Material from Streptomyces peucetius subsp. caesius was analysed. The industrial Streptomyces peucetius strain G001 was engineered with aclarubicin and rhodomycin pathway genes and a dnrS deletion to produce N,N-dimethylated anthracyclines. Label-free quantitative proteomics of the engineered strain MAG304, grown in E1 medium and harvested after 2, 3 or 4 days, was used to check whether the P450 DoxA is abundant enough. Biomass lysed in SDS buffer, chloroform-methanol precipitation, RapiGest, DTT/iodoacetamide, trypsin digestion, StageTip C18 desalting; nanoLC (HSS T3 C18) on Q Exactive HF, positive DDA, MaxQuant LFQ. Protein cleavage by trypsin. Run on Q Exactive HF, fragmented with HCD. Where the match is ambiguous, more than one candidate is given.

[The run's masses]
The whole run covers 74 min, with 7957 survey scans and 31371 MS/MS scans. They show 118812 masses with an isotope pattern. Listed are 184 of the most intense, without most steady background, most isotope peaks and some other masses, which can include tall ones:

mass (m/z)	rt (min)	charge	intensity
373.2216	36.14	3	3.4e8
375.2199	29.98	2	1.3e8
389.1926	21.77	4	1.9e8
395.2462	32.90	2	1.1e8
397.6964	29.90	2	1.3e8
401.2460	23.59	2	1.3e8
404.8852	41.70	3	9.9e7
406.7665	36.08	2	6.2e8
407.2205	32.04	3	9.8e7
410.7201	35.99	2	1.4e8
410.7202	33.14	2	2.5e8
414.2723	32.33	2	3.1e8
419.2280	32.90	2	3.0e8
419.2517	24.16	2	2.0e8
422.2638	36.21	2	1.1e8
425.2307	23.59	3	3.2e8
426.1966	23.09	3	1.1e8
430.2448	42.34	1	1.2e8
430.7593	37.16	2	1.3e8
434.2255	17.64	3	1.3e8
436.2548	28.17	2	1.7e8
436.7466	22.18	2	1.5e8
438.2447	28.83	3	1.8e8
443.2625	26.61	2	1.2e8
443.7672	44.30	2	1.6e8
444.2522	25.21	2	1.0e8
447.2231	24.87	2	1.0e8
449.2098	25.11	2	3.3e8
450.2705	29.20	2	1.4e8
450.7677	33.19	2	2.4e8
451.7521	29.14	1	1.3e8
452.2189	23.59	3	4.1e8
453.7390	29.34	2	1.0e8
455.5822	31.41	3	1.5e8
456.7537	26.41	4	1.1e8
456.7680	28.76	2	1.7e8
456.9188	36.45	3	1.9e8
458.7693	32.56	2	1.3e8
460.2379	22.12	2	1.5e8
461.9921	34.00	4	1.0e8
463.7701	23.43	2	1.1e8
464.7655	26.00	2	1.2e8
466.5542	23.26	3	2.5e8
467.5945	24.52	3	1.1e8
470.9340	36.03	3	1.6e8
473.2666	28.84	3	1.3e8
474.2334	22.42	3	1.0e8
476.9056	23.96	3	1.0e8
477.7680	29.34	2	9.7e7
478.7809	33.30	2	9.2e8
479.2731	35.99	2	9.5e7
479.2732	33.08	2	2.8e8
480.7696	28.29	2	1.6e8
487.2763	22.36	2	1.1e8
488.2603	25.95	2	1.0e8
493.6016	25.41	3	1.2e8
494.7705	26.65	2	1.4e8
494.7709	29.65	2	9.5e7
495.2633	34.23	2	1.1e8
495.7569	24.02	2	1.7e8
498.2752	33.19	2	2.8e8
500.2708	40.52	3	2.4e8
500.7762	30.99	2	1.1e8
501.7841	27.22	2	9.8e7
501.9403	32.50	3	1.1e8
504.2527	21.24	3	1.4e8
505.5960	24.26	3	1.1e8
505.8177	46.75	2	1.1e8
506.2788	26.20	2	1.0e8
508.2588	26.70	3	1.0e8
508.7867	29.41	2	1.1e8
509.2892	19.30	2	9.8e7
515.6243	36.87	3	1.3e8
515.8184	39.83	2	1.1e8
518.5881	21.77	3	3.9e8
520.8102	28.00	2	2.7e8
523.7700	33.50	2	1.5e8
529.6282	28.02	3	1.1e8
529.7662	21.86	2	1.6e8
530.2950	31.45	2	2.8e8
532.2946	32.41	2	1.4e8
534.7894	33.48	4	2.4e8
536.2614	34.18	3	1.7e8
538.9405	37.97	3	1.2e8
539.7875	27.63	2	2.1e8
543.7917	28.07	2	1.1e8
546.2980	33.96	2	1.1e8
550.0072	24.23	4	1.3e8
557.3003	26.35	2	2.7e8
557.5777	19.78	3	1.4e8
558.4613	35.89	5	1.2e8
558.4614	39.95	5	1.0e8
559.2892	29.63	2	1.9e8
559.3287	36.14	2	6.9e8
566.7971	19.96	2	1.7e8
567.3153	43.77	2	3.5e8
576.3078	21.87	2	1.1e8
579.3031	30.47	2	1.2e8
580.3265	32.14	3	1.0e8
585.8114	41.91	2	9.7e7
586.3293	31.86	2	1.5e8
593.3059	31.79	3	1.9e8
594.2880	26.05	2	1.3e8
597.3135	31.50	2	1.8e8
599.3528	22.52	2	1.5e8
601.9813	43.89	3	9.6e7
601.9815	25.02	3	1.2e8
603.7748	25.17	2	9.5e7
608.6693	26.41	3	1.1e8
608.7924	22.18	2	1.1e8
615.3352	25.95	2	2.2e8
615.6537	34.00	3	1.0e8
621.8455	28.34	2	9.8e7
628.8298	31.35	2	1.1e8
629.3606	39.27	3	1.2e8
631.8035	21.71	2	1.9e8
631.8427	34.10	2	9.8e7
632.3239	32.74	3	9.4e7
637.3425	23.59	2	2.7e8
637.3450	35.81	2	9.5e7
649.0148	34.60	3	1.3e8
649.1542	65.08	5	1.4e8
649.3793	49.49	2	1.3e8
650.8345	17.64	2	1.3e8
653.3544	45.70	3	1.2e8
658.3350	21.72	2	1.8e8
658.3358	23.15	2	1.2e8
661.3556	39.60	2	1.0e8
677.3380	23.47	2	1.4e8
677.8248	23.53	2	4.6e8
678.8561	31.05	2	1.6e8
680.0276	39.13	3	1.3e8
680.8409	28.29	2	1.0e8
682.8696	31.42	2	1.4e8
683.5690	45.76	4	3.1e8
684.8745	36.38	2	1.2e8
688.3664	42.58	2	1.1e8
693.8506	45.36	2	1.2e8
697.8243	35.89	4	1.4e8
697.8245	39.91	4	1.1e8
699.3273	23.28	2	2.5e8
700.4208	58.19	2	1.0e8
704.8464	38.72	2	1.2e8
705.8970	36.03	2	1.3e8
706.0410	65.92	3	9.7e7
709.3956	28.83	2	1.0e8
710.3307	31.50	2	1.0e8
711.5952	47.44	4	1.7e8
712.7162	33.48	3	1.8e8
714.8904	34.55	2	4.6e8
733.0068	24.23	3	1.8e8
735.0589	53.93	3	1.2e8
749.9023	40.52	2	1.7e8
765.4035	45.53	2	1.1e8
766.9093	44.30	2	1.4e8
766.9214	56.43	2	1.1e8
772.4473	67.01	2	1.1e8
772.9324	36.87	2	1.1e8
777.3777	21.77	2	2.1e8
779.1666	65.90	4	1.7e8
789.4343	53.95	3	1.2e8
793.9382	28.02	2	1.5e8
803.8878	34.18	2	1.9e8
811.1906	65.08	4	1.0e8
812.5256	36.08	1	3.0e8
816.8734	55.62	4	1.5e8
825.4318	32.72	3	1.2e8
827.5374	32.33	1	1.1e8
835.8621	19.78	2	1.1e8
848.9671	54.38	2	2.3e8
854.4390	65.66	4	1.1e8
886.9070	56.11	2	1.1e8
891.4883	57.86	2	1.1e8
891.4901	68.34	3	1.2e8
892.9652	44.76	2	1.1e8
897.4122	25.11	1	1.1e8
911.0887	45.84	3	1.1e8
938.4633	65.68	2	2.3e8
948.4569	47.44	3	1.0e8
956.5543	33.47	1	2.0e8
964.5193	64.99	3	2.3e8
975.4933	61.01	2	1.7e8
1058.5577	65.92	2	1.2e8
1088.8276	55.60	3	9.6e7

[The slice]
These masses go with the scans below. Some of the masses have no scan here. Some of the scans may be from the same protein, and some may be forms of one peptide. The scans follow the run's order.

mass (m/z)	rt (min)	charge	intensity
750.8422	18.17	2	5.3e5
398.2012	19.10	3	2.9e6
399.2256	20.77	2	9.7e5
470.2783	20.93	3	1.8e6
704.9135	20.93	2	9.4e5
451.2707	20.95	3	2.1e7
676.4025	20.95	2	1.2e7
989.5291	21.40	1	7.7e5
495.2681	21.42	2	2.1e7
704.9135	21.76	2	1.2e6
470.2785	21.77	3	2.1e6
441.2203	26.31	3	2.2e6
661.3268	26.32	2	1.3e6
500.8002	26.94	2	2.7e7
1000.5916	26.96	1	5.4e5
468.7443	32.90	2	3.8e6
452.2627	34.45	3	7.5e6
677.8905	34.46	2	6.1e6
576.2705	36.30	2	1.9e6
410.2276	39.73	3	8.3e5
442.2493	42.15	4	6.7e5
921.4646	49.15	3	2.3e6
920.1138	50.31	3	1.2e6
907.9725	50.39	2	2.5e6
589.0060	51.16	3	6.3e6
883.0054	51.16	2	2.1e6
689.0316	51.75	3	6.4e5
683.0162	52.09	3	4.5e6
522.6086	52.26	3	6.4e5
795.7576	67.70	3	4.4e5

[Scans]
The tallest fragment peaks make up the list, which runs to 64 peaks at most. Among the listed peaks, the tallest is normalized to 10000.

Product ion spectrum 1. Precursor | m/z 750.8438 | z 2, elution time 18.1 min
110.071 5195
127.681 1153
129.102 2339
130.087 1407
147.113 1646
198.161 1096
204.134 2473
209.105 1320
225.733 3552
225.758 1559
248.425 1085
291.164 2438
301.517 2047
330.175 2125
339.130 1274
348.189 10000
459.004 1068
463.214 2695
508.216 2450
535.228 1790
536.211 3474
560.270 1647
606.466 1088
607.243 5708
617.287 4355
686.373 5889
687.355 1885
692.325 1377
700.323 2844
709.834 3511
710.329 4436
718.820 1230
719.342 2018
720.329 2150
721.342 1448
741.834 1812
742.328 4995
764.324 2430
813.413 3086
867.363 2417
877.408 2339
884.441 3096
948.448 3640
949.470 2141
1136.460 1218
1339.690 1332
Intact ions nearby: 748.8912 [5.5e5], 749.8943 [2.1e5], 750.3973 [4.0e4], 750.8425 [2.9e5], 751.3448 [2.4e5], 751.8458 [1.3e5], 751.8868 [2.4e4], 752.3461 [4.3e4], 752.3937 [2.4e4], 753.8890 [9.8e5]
Best candidate: none found

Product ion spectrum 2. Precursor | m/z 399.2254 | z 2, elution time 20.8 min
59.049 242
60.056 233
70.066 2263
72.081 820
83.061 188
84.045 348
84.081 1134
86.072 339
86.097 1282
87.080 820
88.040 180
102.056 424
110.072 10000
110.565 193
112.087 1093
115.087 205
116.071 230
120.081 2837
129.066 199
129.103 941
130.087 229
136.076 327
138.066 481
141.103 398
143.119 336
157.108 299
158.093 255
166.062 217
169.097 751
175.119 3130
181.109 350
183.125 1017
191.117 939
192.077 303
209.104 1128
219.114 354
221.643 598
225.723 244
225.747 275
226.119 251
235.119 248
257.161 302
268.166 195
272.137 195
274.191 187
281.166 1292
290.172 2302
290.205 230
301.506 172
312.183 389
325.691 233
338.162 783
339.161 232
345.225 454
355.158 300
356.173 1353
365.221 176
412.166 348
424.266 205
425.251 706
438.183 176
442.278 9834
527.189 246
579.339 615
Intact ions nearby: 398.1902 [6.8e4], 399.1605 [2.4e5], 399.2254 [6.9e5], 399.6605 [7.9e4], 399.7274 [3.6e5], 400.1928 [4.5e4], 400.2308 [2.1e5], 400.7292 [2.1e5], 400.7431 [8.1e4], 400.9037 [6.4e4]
Best candidate: FAHPAVR
Posterior probability: 0.99
Annotated peaks: y1 175.119, y2 274.191, y3 345.225, y4 442.278, y4++ 221.643, y5 579.339, y5++ 290.172, y6++ 325.691, b2 219.114, b3 356.173, y1-H2O 157.108, y1-NH3 158.093, y2-NH3 257.161, y4-H2O 424.266, y4-NH3 425.251, b3-H2O 338.162, a2 191.117, int. PA-CO 141.103, int. PA 169.097, int. AH-CO 181.109, int. AH 209.104, int. HP 235.119, int. PAV 268.166, imm. P 70.066, imm. V 72.081, imm. H 110.072, imm. R-NH3 112.087, imm. F 120.081

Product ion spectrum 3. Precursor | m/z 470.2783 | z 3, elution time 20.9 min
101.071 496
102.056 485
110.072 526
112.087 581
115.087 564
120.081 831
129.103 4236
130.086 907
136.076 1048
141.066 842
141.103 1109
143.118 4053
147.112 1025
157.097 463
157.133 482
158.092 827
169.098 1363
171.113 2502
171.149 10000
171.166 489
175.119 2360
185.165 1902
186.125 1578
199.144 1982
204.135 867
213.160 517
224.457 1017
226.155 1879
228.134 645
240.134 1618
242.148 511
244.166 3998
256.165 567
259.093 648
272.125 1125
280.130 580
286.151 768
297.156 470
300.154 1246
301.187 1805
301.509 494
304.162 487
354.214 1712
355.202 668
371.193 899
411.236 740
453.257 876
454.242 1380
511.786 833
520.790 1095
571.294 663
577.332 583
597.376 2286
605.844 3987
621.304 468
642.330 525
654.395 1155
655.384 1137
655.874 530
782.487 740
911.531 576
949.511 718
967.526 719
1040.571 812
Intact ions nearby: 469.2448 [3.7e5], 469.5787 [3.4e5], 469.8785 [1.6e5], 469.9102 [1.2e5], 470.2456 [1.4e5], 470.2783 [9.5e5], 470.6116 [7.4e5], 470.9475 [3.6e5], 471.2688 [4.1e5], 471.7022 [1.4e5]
Best candidate: VVGLEEK(+57.02)PKQPK
Posterior probability: 0.55
Alternatives: VVGLEEKPK(+57.02)QPK (0.15)
Protein: Glucose-1-phosphate thymidylyltransferase (OGH68_11775, A0ABY6I525), if the peptide is right
Annotated peaks (first sequence): y1 147.112, y2 244.166, y5 597.376, y6 782.487, y7 911.531, y8 1040.571, y8++ 520.790, y9++ 577.332, y10++ 605.844, y11++ 655.384, b2 199.144, b3 256.165, y1-H2O 129.103, y1-NH3 130.086, y2-H2O 226.155, y3-H2O 354.214, y3-NH3 355.202, y4-NH3++ 242.148, y8-H2O++ 511.786, a2 171.149, int. GLE 300.154, imm. Q 101.071, imm. E 102.056

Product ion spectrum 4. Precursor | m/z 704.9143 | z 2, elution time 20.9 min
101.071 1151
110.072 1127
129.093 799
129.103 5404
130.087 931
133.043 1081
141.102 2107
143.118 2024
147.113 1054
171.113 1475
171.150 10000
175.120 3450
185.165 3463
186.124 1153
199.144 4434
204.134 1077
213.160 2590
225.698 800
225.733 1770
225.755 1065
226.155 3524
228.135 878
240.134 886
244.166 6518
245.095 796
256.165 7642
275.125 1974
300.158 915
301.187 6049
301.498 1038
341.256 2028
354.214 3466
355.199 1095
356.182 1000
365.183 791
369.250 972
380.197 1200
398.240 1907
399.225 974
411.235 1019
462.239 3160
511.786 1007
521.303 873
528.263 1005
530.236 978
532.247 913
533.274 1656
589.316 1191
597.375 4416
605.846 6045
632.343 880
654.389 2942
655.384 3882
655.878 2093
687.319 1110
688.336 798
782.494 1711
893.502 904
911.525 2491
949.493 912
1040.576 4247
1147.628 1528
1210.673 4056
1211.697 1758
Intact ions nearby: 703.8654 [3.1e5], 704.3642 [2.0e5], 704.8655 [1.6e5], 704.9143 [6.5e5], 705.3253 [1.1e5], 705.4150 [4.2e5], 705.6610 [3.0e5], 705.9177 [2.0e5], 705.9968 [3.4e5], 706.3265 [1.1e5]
Best candidate: VVGLEEK(+57.02)PKQPK
Posterior probability: 0.60
Alternatives: VVGLEEKPK(+57.02)QPK (0.15)
Protein: Glucose-1-phosphate thymidylyltransferase (OGH68_11775, A0ABY6I525), if the peptide is right
Annotated peaks (first sequence): y1 147.113, y2 244.166, y5 597.375, y6 782.494, y7 911.525, y8 1040.576, y10 1210.673, y10++ 605.846, y11++ 655.384, b2 199.144, b3 256.165, b4 369.250, y1-H2O 129.103, y1-NH3 130.087, y2-H2O 226.155, y3-H2O 354.214, y3-NH3 355.199, y8-H2O++ 511.786, b10-H2O 1147.628, a2 171.150, a4 341.256, int. GL-CO 143.118, int. GL 171.113, int. GLE 300.158, int. VGLE 399.225, imm. Q 101.071

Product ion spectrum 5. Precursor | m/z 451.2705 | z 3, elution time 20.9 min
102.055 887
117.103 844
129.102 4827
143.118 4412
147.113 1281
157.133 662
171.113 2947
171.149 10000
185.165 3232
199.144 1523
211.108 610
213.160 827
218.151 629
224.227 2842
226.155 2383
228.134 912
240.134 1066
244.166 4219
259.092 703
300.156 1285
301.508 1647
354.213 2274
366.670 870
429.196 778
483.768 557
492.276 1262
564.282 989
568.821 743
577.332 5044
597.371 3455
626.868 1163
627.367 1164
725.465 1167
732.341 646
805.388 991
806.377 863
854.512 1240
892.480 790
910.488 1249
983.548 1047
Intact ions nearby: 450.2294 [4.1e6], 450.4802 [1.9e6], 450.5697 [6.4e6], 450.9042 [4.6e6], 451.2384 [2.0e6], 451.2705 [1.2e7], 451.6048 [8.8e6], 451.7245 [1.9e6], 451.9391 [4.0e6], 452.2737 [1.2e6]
Best candidate: VVGLEEKPKQPK
Posterior probability: 0.99
Protein: Glucose-1-phosphate thymidylyltransferase (OGH68_11775, A0ABY6I525)
Annotated peaks: y1 147.113, y2 244.166, y5 597.371, y6 725.465, y7 854.512, y8 983.548, y8++ 492.276, y10++ 577.332, y11++ 626.868, b2 199.144, y1-H2O 129.102, y2-H2O 226.155, y3-H2O 354.213, y8-NH3++ 483.768, y10-NH3++ 568.821, a2 171.149, int. GL-CO 143.118, int. GL 171.113, int. EE 259.092, int. GLE 300.156, int. GLEE 429.196, imm. E 102.055, y11++ iso1 627.367

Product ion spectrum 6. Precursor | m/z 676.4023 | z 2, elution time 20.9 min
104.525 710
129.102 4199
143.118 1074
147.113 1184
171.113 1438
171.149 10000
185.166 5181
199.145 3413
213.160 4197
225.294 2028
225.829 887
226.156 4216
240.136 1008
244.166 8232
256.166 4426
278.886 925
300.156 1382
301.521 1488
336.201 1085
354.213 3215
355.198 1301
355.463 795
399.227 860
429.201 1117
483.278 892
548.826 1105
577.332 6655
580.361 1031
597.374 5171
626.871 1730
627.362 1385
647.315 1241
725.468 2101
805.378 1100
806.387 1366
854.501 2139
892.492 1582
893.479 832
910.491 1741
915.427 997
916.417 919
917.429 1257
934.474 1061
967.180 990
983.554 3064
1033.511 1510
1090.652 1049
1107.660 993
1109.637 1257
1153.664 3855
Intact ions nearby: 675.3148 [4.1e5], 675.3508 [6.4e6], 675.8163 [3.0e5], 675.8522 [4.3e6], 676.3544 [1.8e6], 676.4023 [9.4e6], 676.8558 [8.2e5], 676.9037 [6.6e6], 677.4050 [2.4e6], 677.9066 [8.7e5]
The same neutral mass as scan 5, at another charge and at about the same time. Shared peaks include scan 5's y1, y2, y5, y6, y7, y8, y10++ and y11++.
Best candidate: VVGLEEKPKQPK
Posterior probability: 0.99
Protein: Glucose-1-phosphate thymidylyltransferase (OGH68_11775, A0ABY6I525)
Annotated peaks: y1 147.113, y2 244.166, y5 597.374, y6 725.468, y7 854.501, y8 983.554, y9++ 548.826, y10 1153.664, y10++ 577.332, y11++ 626.871, b2 199.145, b3 256.166, y1-H2O 129.102, y2-H2O 226.156, y3-H2O 354.213, y3-NH3 355.198, y8-H2O++ 483.278, a2 171.149, int. GL-CO 143.118, int. GL 171.113, int. GLE 300.156, int. VGLE 399.227, int. GLEE 429.201

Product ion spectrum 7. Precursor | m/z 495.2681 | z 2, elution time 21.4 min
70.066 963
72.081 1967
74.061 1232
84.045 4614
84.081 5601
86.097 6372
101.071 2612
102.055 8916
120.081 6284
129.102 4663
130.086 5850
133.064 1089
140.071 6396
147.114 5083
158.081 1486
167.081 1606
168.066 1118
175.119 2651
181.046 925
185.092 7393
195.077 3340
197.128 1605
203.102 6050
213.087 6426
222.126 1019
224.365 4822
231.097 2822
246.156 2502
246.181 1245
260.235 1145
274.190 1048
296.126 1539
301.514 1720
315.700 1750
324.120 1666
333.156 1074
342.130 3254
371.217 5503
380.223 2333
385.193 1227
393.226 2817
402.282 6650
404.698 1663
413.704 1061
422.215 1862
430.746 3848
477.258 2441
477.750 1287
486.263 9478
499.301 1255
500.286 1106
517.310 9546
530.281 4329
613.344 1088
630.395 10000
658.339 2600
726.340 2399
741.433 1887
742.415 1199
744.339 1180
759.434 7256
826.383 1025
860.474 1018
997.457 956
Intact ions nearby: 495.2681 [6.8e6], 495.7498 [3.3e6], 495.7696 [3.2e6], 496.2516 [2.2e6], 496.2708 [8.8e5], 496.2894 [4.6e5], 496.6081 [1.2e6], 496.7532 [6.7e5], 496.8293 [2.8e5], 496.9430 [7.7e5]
Best candidate: ETELDRVK
Posterior probability: 0.99
Annotated peaks: y1 147.114, y2 246.181, y3 402.282, y4 517.310, y5 630.395, y5++ 315.700, y6 759.434, y6++ 380.223, y7 860.474, y7++ 430.746, b2 231.097, b7++ 422.215, y1-H2O 129.102, y1-NH3 130.086, y4-H2O 499.301, y4-NH3 500.286, y6-H2O 741.433, y6-NH3 742.415, y6-H2O++ 371.217, b2-H2O 213.087, b3-H2O 342.130, b6-H2O 726.340, b7-NH3++ 413.704, a1 102.055, a2 203.102, precursor-H2O++ 486.263, imm. V 72.081, imm. T 74.061, imm. E-H2O 84.045, imm. K-NH3 84.081, imm. L/I 86.097
Probable second peptide in the scan: FGQQHFAR, 2+, precursor 495.75. Ions: y1 175.119, y2 246.156, b3 333.156, y3 393.226, y4 530.281, y5 658.339

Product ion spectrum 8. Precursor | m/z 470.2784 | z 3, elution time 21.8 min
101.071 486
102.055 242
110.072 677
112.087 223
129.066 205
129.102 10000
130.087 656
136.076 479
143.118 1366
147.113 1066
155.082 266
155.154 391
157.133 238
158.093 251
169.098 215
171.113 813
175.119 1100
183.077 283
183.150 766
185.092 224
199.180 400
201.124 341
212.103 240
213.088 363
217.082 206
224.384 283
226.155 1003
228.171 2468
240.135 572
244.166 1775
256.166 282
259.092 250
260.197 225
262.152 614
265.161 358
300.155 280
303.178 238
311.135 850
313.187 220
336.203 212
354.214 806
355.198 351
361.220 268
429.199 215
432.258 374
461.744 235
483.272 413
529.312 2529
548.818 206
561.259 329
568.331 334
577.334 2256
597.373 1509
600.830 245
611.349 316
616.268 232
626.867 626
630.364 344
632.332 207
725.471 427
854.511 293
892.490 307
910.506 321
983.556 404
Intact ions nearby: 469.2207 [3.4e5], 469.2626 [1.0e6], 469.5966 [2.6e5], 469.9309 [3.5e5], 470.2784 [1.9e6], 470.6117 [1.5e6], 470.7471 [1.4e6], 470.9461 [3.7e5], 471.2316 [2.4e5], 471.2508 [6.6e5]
Relative to scan 6, the neutral mass is about 57.02 Da heavier. Shared peaks include that scan's y2, y5, y6, y7, y8, y9++, y10++ and y11++. Shifted by that mass: scan 6's b2 to 256.166, b3 to 313.187.
Best candidate: (+57.02)-VVGLEEKPKQPK
Posterior probability: 0.90
Protein: Glucose-1-phosphate thymidylyltransferase (OGH68_11775, A0ABY6I525)
Annotated peaks: y1 147.113, y2 244.166, y5 597.373, y6 725.471, y7 854.511, y8 983.556, y9++ 548.818, y10++ 577.334, y11++ 626.867, b2 256.166, b3 313.187, y1-NH3 130.087, y2-H2O 226.155, y3-H2O 354.214, y3-NH3 355.198, y8-H2O++ 483.272, y10-H2O++ 568.331, a1 129.102, a2 228.171, int. GL-CO 143.118, int. GL 171.113, int. EE 259.092, int. GLE 300.155, int. GLEE 429.199, imm. Q 101.071, imm. E 102.055

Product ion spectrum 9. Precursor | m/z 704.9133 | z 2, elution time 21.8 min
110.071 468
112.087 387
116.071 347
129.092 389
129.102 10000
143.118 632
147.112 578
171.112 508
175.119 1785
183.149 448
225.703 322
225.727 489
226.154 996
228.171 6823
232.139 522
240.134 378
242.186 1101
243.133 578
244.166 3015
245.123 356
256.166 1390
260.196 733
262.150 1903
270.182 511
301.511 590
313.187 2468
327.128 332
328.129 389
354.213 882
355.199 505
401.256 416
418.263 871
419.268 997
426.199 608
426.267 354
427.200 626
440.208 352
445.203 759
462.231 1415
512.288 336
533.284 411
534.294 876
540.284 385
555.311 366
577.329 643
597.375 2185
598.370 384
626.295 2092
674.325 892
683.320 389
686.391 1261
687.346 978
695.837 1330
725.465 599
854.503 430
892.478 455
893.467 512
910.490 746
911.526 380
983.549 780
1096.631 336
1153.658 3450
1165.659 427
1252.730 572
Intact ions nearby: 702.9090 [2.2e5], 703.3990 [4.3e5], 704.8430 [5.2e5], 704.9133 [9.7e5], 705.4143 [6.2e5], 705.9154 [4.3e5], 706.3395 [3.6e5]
Same neutral mass as scan 8, in a different charge state and at about the same time. Shared peaks include scan 8's b3, y1, y2, y5, y6, y7, y8 and y10++.
Best candidate: (+57.02)-VVGLEEKPKQPK
Posterior probability: 0.85
Protein: Glucose-1-phosphate thymidylyltransferase (OGH68_11775, A0ABY6I525)
Annotated peaks: y1 147.112, y2 244.166, y5 597.375, y6 725.465, y7 854.503, y8 983.549, y9 1096.631, y10 1153.658, y10++ 577.329, y11 1252.730, b2 256.166, b3 313.187, b4 426.267, b5 555.311, b10 1165.659, y2-H2O 226.154, y3-H2O 354.213, y3-NH3 355.199, b8-NH3 892.478, a1 129.102, a2 228.171, int. GL-CO 143.118, int. GL 171.112, int. LE 243.133, int. VGL 270.182

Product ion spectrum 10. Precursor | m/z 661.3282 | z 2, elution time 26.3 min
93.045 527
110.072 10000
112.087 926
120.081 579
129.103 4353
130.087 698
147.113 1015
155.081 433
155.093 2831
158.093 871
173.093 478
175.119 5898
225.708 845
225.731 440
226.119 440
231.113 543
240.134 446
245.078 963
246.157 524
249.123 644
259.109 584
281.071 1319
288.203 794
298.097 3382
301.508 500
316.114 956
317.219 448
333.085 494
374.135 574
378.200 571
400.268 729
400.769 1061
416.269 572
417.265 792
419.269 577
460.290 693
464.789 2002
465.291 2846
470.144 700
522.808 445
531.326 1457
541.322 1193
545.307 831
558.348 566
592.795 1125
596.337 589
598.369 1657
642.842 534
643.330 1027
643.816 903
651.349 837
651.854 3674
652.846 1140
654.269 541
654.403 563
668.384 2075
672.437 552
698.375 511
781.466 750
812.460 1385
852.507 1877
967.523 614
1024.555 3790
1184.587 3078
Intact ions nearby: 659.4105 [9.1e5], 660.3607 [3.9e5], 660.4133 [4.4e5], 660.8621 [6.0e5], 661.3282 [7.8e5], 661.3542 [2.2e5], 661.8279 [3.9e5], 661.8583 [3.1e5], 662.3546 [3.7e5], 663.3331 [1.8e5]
Best candidate: HC(+57.02)GDALHAITAR
Posterior probability: 0.99
Annotated peaks: y1 175.119, y2 246.157, y4 460.290, y5 531.326, y6 668.384, y7 781.466, y8 852.507, y10 1024.555, y11 1184.587, y11++ 592.795, b2 298.097, b4 470.144, b6 654.269, y1-NH3 158.093, int. TA-H2O 155.081, int. TA 173.093, int. C(+57.02)GD 333.085, imm. H 110.072, imm. R-NH3 112.087

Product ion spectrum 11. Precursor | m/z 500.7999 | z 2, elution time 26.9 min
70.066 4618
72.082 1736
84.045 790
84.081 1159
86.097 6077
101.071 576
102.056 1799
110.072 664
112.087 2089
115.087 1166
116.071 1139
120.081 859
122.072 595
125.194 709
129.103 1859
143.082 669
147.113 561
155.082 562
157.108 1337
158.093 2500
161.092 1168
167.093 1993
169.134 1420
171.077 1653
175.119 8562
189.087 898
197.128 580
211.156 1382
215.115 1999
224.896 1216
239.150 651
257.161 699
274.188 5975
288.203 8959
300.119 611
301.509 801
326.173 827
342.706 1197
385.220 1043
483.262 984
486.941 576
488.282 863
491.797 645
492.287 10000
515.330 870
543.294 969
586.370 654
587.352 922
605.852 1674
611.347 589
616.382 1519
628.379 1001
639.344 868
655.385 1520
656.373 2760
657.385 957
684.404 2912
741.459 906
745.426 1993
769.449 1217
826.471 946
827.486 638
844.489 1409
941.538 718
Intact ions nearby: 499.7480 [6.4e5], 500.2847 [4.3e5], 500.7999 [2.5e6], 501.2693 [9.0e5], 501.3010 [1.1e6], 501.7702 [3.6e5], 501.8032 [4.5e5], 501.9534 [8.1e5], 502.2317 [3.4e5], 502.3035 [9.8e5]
Best candidate: RVEASLIGR
Posterior probability: 0.99
Protein: Glucose-1-phosphate thymidylyltransferase (OGH68_11775, A0ABY6I525)
Annotated peaks: y1 175.119, y6 616.382, y7 745.426, y8 844.489, b3 385.220, b5 543.294, b6 656.373, b7 769.449, b8 826.471, y1-H2O 157.108, y1-NH3 158.093, y2-NH3 215.115, b2-NH3 239.150, b6-NH3 639.344, a6 628.379, a7 741.459, precursor-H2O++ 491.797, precursor-NH3++ 492.287, imm. V 72.082, imm. E-H2O 84.045, imm. L/I 86.097, imm. E 102.056, imm. R-NH3 112.087

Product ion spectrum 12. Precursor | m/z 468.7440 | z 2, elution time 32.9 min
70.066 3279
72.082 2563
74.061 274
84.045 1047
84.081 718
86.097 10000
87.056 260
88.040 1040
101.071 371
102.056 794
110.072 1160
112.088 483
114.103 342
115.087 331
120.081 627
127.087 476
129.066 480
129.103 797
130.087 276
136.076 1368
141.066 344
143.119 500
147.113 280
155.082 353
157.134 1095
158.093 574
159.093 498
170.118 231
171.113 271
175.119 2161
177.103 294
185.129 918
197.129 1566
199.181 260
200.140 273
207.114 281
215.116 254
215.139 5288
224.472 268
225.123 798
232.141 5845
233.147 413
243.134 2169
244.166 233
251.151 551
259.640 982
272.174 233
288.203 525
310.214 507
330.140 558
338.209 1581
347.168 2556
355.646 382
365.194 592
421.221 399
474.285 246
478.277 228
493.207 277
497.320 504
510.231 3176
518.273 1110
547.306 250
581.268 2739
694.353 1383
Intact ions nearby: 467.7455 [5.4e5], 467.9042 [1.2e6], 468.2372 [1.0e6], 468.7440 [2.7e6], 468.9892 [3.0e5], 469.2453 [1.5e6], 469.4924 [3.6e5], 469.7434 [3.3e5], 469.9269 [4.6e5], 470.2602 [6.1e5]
Best candidate: no peptide assigned

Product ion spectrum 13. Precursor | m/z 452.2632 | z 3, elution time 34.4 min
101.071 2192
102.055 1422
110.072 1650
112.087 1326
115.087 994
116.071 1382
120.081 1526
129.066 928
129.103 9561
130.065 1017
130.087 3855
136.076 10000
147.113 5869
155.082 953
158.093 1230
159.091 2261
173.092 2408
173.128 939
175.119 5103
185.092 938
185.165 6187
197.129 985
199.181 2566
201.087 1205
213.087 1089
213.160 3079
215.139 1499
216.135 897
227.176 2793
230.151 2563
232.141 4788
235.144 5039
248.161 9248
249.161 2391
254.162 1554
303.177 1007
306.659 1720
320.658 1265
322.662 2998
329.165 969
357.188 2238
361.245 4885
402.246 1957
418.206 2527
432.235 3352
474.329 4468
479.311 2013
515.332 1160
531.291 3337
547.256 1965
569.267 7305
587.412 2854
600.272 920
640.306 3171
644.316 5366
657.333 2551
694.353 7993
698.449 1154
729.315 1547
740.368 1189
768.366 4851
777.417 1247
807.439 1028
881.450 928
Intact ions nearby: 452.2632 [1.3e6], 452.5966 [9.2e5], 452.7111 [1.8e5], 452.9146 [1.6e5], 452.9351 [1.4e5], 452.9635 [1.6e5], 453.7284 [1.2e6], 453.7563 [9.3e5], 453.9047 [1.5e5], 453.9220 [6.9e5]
Best candidate: AERPDAQILLTK
Posterior probability: 0.99
Protein: Glucose-1-phosphate thymidylyltransferase (OGH68_11775, A0ABY6I525)
Annotated peaks: y1 147.113, y2 248.161, y3 361.245, y4 474.329, y5 587.412, b2 201.087, b3 357.188, b5 569.267, b6 640.306, b6++ 320.658, b7 768.366, b8 881.450, y1-H2O 129.103, y1-NH3 130.087, y2-H2O 230.151, y2-NH3++ 116.071, y6-NH3 698.449, a2 173.092, a7 740.368, imm. Q 101.071, imm. E 102.055, imm. R-NH3 112.087

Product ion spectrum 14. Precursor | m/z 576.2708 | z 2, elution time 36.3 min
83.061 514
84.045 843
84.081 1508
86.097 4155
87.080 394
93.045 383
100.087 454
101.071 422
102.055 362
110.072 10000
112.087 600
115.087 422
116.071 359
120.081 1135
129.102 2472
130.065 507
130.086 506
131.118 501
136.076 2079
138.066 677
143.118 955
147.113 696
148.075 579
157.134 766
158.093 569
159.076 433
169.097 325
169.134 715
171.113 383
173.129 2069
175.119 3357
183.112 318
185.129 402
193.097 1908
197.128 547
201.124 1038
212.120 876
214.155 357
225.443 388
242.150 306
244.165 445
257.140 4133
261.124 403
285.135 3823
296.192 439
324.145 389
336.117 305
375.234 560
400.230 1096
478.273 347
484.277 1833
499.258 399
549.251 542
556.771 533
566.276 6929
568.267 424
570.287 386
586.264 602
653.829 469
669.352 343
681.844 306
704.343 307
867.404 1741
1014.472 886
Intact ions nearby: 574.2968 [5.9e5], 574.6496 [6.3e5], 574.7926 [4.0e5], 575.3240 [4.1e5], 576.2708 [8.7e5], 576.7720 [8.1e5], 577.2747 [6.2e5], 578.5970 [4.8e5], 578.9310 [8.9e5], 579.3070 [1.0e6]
Best candidate: HFSVDPYMR
Posterior probability: 0.95
Annotated peaks: y1 175.119, y4 566.276, y7 867.404, y8 1014.472, b2 285.135, b5 586.264, y1-NH3 158.093, y4-NH3 549.251, a2 257.140, int. PY 261.124, imm. H 110.072, imm. R-NH3 112.087, imm. F 120.081, imm. Y 136.076

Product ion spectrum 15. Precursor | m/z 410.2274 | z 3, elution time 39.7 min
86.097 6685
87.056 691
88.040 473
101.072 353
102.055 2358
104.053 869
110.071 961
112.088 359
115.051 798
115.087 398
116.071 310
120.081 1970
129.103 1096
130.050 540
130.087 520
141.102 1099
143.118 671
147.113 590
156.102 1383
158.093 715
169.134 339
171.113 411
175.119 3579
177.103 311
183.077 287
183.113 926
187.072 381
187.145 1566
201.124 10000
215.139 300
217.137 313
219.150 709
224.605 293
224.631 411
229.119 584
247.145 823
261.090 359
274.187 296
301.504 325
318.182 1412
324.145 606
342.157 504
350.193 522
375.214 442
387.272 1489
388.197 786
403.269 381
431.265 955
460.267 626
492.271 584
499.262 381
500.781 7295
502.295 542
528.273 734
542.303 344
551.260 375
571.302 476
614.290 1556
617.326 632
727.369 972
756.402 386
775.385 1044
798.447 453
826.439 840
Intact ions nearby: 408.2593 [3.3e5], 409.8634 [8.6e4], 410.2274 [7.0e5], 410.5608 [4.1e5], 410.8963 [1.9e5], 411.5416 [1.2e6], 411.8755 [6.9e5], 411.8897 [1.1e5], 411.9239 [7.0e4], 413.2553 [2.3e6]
Best candidate: DIGGLRDDLVR
Posterior probability: 0.99
Annotated peaks: y1 175.119, y2 274.187, y3 387.272, y4 502.295, y5 617.326, y9++ 500.781, b2 229.119, b7 727.369, y1-NH3 158.093, y6-NH3 756.402, y9-NH3++ 492.271, a1 88.040, a2 201.124, int. GG-CO 87.056, int. GG 115.051, int. IG-CO 143.118, int. IG 171.113, imm. L/I 86.097, imm. R-NH3 112.088

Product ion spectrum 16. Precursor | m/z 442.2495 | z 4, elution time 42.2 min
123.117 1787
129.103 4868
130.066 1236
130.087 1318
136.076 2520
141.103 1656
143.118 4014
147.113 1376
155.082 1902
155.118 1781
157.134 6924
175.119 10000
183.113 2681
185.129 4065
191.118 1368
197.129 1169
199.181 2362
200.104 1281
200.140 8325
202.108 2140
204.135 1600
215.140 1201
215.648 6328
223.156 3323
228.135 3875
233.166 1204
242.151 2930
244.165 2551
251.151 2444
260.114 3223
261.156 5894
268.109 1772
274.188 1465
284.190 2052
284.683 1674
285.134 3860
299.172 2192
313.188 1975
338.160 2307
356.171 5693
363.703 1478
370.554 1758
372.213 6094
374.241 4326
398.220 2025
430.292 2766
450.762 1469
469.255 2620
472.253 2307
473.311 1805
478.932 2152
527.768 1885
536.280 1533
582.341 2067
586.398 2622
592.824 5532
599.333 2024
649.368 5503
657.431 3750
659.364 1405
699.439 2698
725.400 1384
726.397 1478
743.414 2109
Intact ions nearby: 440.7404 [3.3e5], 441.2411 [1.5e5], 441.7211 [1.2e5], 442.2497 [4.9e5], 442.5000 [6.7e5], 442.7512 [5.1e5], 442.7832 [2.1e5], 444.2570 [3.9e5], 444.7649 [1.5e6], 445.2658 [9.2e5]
Best candidate: IAFHILQAEPTDVRR
Posterior probability: 0.99
Protein: Recombination protein RecR (recR, A0ABY6I973)
Annotated peaks: y1 175.119, y3 430.292, y3++ 215.648, y6 743.414, y6++ 372.213, y8++ 472.253, y9++ 536.280, y10++ 592.824, y11++ 649.368, y12+++ 478.932, b2 185.129, b4 469.255, b5 582.341, y6-H2O 725.400, y6-NH3 726.397, y6-NH3++ 363.703, y9-NH3++ 527.768, a2 157.134, int. LQA 313.188, int. AFH 356.171, int. FHI 398.220

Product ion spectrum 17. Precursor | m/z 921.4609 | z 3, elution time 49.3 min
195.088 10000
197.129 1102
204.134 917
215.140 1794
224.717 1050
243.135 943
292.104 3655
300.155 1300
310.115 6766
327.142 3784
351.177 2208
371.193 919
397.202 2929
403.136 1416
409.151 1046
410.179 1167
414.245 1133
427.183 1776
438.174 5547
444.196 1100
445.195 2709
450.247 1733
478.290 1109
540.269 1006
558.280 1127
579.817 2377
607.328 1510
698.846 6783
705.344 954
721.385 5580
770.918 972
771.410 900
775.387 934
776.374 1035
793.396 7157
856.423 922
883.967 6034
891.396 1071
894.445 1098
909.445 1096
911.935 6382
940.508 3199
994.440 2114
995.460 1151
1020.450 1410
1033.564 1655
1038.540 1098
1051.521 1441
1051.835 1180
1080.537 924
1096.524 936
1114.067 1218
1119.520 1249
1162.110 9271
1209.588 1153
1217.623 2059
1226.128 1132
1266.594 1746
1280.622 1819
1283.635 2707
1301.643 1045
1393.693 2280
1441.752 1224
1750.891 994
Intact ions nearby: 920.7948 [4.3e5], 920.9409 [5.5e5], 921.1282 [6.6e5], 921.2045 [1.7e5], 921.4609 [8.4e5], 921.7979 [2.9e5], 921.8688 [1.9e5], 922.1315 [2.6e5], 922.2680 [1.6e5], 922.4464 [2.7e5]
Best candidate: no confident match

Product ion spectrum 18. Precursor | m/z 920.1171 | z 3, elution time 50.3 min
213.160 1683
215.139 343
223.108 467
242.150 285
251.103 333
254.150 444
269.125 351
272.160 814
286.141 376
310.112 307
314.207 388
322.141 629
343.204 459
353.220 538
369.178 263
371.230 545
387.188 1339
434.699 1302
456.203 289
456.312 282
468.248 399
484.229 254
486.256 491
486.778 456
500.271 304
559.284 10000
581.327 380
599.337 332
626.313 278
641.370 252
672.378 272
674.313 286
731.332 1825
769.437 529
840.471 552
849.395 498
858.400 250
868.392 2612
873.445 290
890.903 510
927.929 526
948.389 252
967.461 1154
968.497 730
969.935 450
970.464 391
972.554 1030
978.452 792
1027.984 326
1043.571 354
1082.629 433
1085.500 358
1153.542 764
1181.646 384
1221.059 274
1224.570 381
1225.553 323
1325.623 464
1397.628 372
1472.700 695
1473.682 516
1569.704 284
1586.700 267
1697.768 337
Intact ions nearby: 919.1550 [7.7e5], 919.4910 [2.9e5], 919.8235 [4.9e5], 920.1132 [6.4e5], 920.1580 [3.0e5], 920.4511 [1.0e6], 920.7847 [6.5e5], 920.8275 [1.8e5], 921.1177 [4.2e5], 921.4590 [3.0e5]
Best candidate: not identified

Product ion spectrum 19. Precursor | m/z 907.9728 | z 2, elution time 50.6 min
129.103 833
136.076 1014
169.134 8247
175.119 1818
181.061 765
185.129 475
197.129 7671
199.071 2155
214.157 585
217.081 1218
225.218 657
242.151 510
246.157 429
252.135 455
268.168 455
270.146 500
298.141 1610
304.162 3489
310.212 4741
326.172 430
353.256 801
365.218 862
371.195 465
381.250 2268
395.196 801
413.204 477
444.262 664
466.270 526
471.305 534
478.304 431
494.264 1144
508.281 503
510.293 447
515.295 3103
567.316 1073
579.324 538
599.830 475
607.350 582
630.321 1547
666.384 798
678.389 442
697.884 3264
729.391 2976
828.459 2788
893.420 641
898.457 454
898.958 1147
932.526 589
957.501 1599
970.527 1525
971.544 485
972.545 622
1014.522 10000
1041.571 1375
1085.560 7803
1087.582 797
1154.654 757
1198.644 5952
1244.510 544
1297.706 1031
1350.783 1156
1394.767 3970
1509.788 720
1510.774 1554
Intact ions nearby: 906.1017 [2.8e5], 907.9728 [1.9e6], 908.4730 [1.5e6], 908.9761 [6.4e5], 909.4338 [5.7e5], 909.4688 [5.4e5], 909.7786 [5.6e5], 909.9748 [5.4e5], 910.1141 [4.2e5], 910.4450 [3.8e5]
Best candidate: not identified

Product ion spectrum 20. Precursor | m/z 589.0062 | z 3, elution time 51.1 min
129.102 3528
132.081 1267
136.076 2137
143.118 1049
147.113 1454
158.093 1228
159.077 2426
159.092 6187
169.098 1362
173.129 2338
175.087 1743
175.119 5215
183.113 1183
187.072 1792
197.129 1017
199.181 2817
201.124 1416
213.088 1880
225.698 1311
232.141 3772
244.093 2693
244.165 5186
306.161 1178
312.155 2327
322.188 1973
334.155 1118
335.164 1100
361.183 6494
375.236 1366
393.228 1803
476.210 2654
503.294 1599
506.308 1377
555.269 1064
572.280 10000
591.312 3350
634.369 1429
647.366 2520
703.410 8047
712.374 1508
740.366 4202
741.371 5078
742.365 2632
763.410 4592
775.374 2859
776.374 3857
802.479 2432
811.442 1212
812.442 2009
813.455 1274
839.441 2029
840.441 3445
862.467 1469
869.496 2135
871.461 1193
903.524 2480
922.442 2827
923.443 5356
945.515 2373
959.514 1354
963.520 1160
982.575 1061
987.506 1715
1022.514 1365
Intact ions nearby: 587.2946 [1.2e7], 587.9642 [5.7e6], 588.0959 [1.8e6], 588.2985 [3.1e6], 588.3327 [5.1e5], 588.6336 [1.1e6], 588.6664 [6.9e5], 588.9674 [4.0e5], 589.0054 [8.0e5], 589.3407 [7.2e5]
Best candidate: IAHALGAEVTVLSQSLR
Posterior probability: 0.99
Annotated peaks: y1 175.119, y3 375.236, y4 503.294, y6 703.410, y7 802.479, y8 903.524, b3 322.188, b4 393.228, b5 506.308, b7 634.369, b8 763.410, b10 963.520, y1-NH3 158.093, b10-H2O 945.515
Probable second peptide in the scan: ARATGDPAVFWLDEGR, 3+, precursor 587.63. Ions: y2 232.141, y3 361.183, y4 476.210, b6 572.280, b8 740.366, y6 775.374, b9 839.441, y7 922.442

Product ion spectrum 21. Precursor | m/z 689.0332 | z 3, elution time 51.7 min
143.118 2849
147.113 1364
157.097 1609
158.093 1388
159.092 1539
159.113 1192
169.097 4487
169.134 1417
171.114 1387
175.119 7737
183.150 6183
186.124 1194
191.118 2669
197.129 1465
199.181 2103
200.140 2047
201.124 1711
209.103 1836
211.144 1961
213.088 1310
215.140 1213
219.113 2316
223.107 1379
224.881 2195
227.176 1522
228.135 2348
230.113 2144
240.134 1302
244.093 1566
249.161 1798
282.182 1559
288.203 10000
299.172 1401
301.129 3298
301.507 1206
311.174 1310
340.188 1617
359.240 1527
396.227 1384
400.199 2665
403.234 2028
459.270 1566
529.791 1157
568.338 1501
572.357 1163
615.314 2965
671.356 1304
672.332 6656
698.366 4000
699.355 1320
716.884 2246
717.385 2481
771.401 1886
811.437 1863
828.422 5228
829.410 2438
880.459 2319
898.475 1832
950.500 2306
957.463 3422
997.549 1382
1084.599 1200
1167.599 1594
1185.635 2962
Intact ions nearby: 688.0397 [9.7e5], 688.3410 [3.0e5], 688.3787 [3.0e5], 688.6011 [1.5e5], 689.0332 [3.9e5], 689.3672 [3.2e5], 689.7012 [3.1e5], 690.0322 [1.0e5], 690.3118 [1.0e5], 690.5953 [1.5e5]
Best candidate: YHVLGGAISPIEGVGPDDLR
Posterior probability: 0.99
Protein: Recombination protein RecR (recR, A0ABY6I973)
Annotated peaks: y1 175.119, y2 288.203, y3 403.234, y5 615.314, y6 672.332, y7 771.401, y8 828.422, y9 957.463, y11 1167.599, b2 301.129, b3 400.199, b7 698.366, b9 898.475, y1-NH3 158.093, b9-H2O 880.459, b15-H2O++ 716.884, int. LG-CO 143.118, int. GV 157.097, int. LG 171.114, int. PI-CO 183.150, int. IS 201.124, int. PI 211.144, int. PD 213.088, int. LGG 228.135, int. LGGA 299.172, int. GVGP 311.174, int. PIE 340.188, b15-H2O++ iso1 717.385

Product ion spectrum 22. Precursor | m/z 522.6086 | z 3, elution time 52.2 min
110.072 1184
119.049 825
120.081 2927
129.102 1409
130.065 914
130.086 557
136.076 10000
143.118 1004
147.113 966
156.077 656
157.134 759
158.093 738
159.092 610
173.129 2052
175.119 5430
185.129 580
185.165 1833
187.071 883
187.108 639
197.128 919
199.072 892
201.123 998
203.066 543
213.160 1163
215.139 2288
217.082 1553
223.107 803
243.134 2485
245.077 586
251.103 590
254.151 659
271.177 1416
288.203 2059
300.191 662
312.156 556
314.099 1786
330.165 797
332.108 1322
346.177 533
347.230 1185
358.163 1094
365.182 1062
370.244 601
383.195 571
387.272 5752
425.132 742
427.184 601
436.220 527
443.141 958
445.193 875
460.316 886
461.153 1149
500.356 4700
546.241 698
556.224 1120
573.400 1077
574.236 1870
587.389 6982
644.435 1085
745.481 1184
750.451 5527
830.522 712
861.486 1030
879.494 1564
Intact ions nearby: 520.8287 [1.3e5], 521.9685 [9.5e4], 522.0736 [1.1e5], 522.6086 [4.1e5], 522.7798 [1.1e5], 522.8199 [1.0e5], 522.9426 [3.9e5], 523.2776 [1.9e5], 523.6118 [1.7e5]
Best candidate: IEDSEIEYSIVLR
Posterior probability: 0.99
Protein: Glucose-1-phosphate thymidylyltransferase (OGH68_11775, A0ABY6I525)
Annotated peaks: y1 175.119, y2 288.203, y3 387.272, y4 500.356, y5 587.389, y6 750.451, y7 879.494, b2 243.134, b3 358.163, b4 445.193, b5 574.236, y1-NH3 158.093, y2-NH3 271.177, y3-NH3 370.244, y7-H2O 861.486, b4-H2O 427.184, b5-H2O 556.224, a2 215.139, a3 330.165, a5 546.241, int. SI-CO 173.129, int. IV-CO 185.165, int. SE-H2O 199.072, int. SI 201.123, int. DS 203.066, int. IV 213.160, int. SE 217.082, int. YS-CO 223.107, int. ED 245.077, int. YS 251.103, int. SIV 300.191, int. EDS-H2O 314.099, int. EDS 332.108, int. EDSE 461.153, imm. Y 136.076

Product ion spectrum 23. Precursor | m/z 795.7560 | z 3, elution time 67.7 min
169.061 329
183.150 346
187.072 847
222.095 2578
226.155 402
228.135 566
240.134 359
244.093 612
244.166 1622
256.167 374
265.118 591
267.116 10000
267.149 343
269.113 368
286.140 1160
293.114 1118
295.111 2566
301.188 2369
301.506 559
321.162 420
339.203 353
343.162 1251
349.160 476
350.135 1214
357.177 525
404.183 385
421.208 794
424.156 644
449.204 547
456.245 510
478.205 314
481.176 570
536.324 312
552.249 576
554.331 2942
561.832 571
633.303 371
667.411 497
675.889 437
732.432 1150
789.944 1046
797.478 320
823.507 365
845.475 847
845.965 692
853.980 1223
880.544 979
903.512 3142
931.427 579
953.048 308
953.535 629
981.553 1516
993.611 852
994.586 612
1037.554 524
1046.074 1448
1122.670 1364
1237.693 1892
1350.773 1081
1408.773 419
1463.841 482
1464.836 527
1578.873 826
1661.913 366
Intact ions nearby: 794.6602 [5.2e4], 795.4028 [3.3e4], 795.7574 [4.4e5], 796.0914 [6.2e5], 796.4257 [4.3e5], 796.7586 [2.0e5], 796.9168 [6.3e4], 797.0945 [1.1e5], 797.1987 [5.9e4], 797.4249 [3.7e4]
Best candidate: MYEGVVQDLIDELGRLPGVGPK
Posterior probability: 0.99
Protein: Recombination protein RecR (recR, A0ABY6I973)
Annotated peaks: y2 244.166, y3 301.188, y6 554.331, y7 667.411, y8 823.507, y9 880.544, y10 993.611, y11 1122.670, y11++ 561.832, y12 1237.693, y13 1350.773, y13++ 675.889, y14 1463.841, y14++ 732.432, y15 1578.873, y15++ 789.944, y16++ 853.980, y17++ 903.512, y18++ 953.048, y19++ 981.553, y20++ 1046.074, b2 295.111, b3 424.156, b4 481.176, y2-H2O 226.155, y16-NH3++ 845.475, y20-NH3++ 1037.554, a2 267.116, int. EG-H2O 169.061, int. EG 187.072, int. VQ 228.135, int. QD 244.093, int. GVV 256.167, int. YE-CO 265.118, int. EGV 286.140, int. YE 293.114, int. VQD 343.162, int. YEG 350.135, int. QDL 357.177, int. YEGV 449.204, int. VQDL 456.245, y14 iso1 1464.836

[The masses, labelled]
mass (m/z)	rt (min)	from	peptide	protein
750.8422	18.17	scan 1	not assigned	-
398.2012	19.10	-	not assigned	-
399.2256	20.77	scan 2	FAHPAVR	-
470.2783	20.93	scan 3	VVGLEEK(+57.02)PKQPK (uncertain)	Glucose-1-phosphate thymidylyltransferase (A0ABY6I525), if the peptide is right
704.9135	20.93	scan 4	VVGLEEK(+57.02)PKQPK (uncertain)	Glucose-1-phosphate thymidylyltransferase (A0ABY6I525), if the peptide is right
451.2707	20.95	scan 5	VVGLEEKPKQPK	Glucose-1-phosphate thymidylyltransferase (A0ABY6I525)
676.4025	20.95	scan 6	VVGLEEKPKQPK	Glucose-1-phosphate thymidylyltransferase (A0ABY6I525)
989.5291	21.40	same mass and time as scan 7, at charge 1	ETELDRVK	-
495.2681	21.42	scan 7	ETELDRVK	-
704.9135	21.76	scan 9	(+57.02)-VVGLEEKPKQPK	Glucose-1-phosphate thymidylyltransferase (A0ABY6I525)
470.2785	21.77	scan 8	(+57.02)-VVGLEEKPKQPK	Glucose-1-phosphate thymidylyltransferase (A0ABY6I525)
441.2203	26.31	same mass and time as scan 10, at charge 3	HC(+57.02)GDALHAITAR	-
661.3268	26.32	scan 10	HC(+57.02)GDALHAITAR	-
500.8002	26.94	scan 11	RVEASLIGR	Glucose-1-phosphate thymidylyltransferase (A0ABY6I525)
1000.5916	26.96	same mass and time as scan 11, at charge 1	RVEASLIGR	Glucose-1-phosphate thymidylyltransferase (A0ABY6I525)
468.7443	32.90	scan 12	not assigned	-
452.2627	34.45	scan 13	AERPDAQILLTK	Glucose-1-phosphate thymidylyltransferase (A0ABY6I525)
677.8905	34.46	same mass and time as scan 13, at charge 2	AERPDAQILLTK	Glucose-1-phosphate thymidylyltransferase (A0ABY6I525)
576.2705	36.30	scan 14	HFSVDPYMR	-
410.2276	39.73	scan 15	DIGGLRDDLVR	-
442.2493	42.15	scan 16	IAFHILQAEPTDVRR	recR
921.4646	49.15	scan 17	not assigned	-
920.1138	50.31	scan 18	not assigned	-
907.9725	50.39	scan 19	not assigned	-
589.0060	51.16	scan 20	IAHALGAEVTVLSQSLR	-
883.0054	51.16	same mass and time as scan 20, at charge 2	IAHALGAEVTVLSQSLR	-
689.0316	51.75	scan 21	YHVLGGAISPIEGVGPDDLR	recR
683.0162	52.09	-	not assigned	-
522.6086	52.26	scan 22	IEDSEIEYSIVLR	Glucose-1-phosphate thymidylyltransferase (A0ABY6I525)
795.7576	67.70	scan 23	MYEGVVQDLIDELGRLPGVGPK	recR

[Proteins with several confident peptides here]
- Scans 5, 6, 8, 9, 11, 13 and 22: 4 peptides of Glucose-1-phosphate thymidylyltransferase (OGH68_11775, A0ABY6I525). These scans cover residues 123-134, 152-163, 298-310 and 319-327 of its 355 residues. Scans 3 and 4 may belong here too.
- Scans 16, 21 and 23: 3 peptides of Recombination protein RecR (recR, A0ABY6I973). These scans cover residues 1-22, 27-41 and 103-122 of its 199 residues.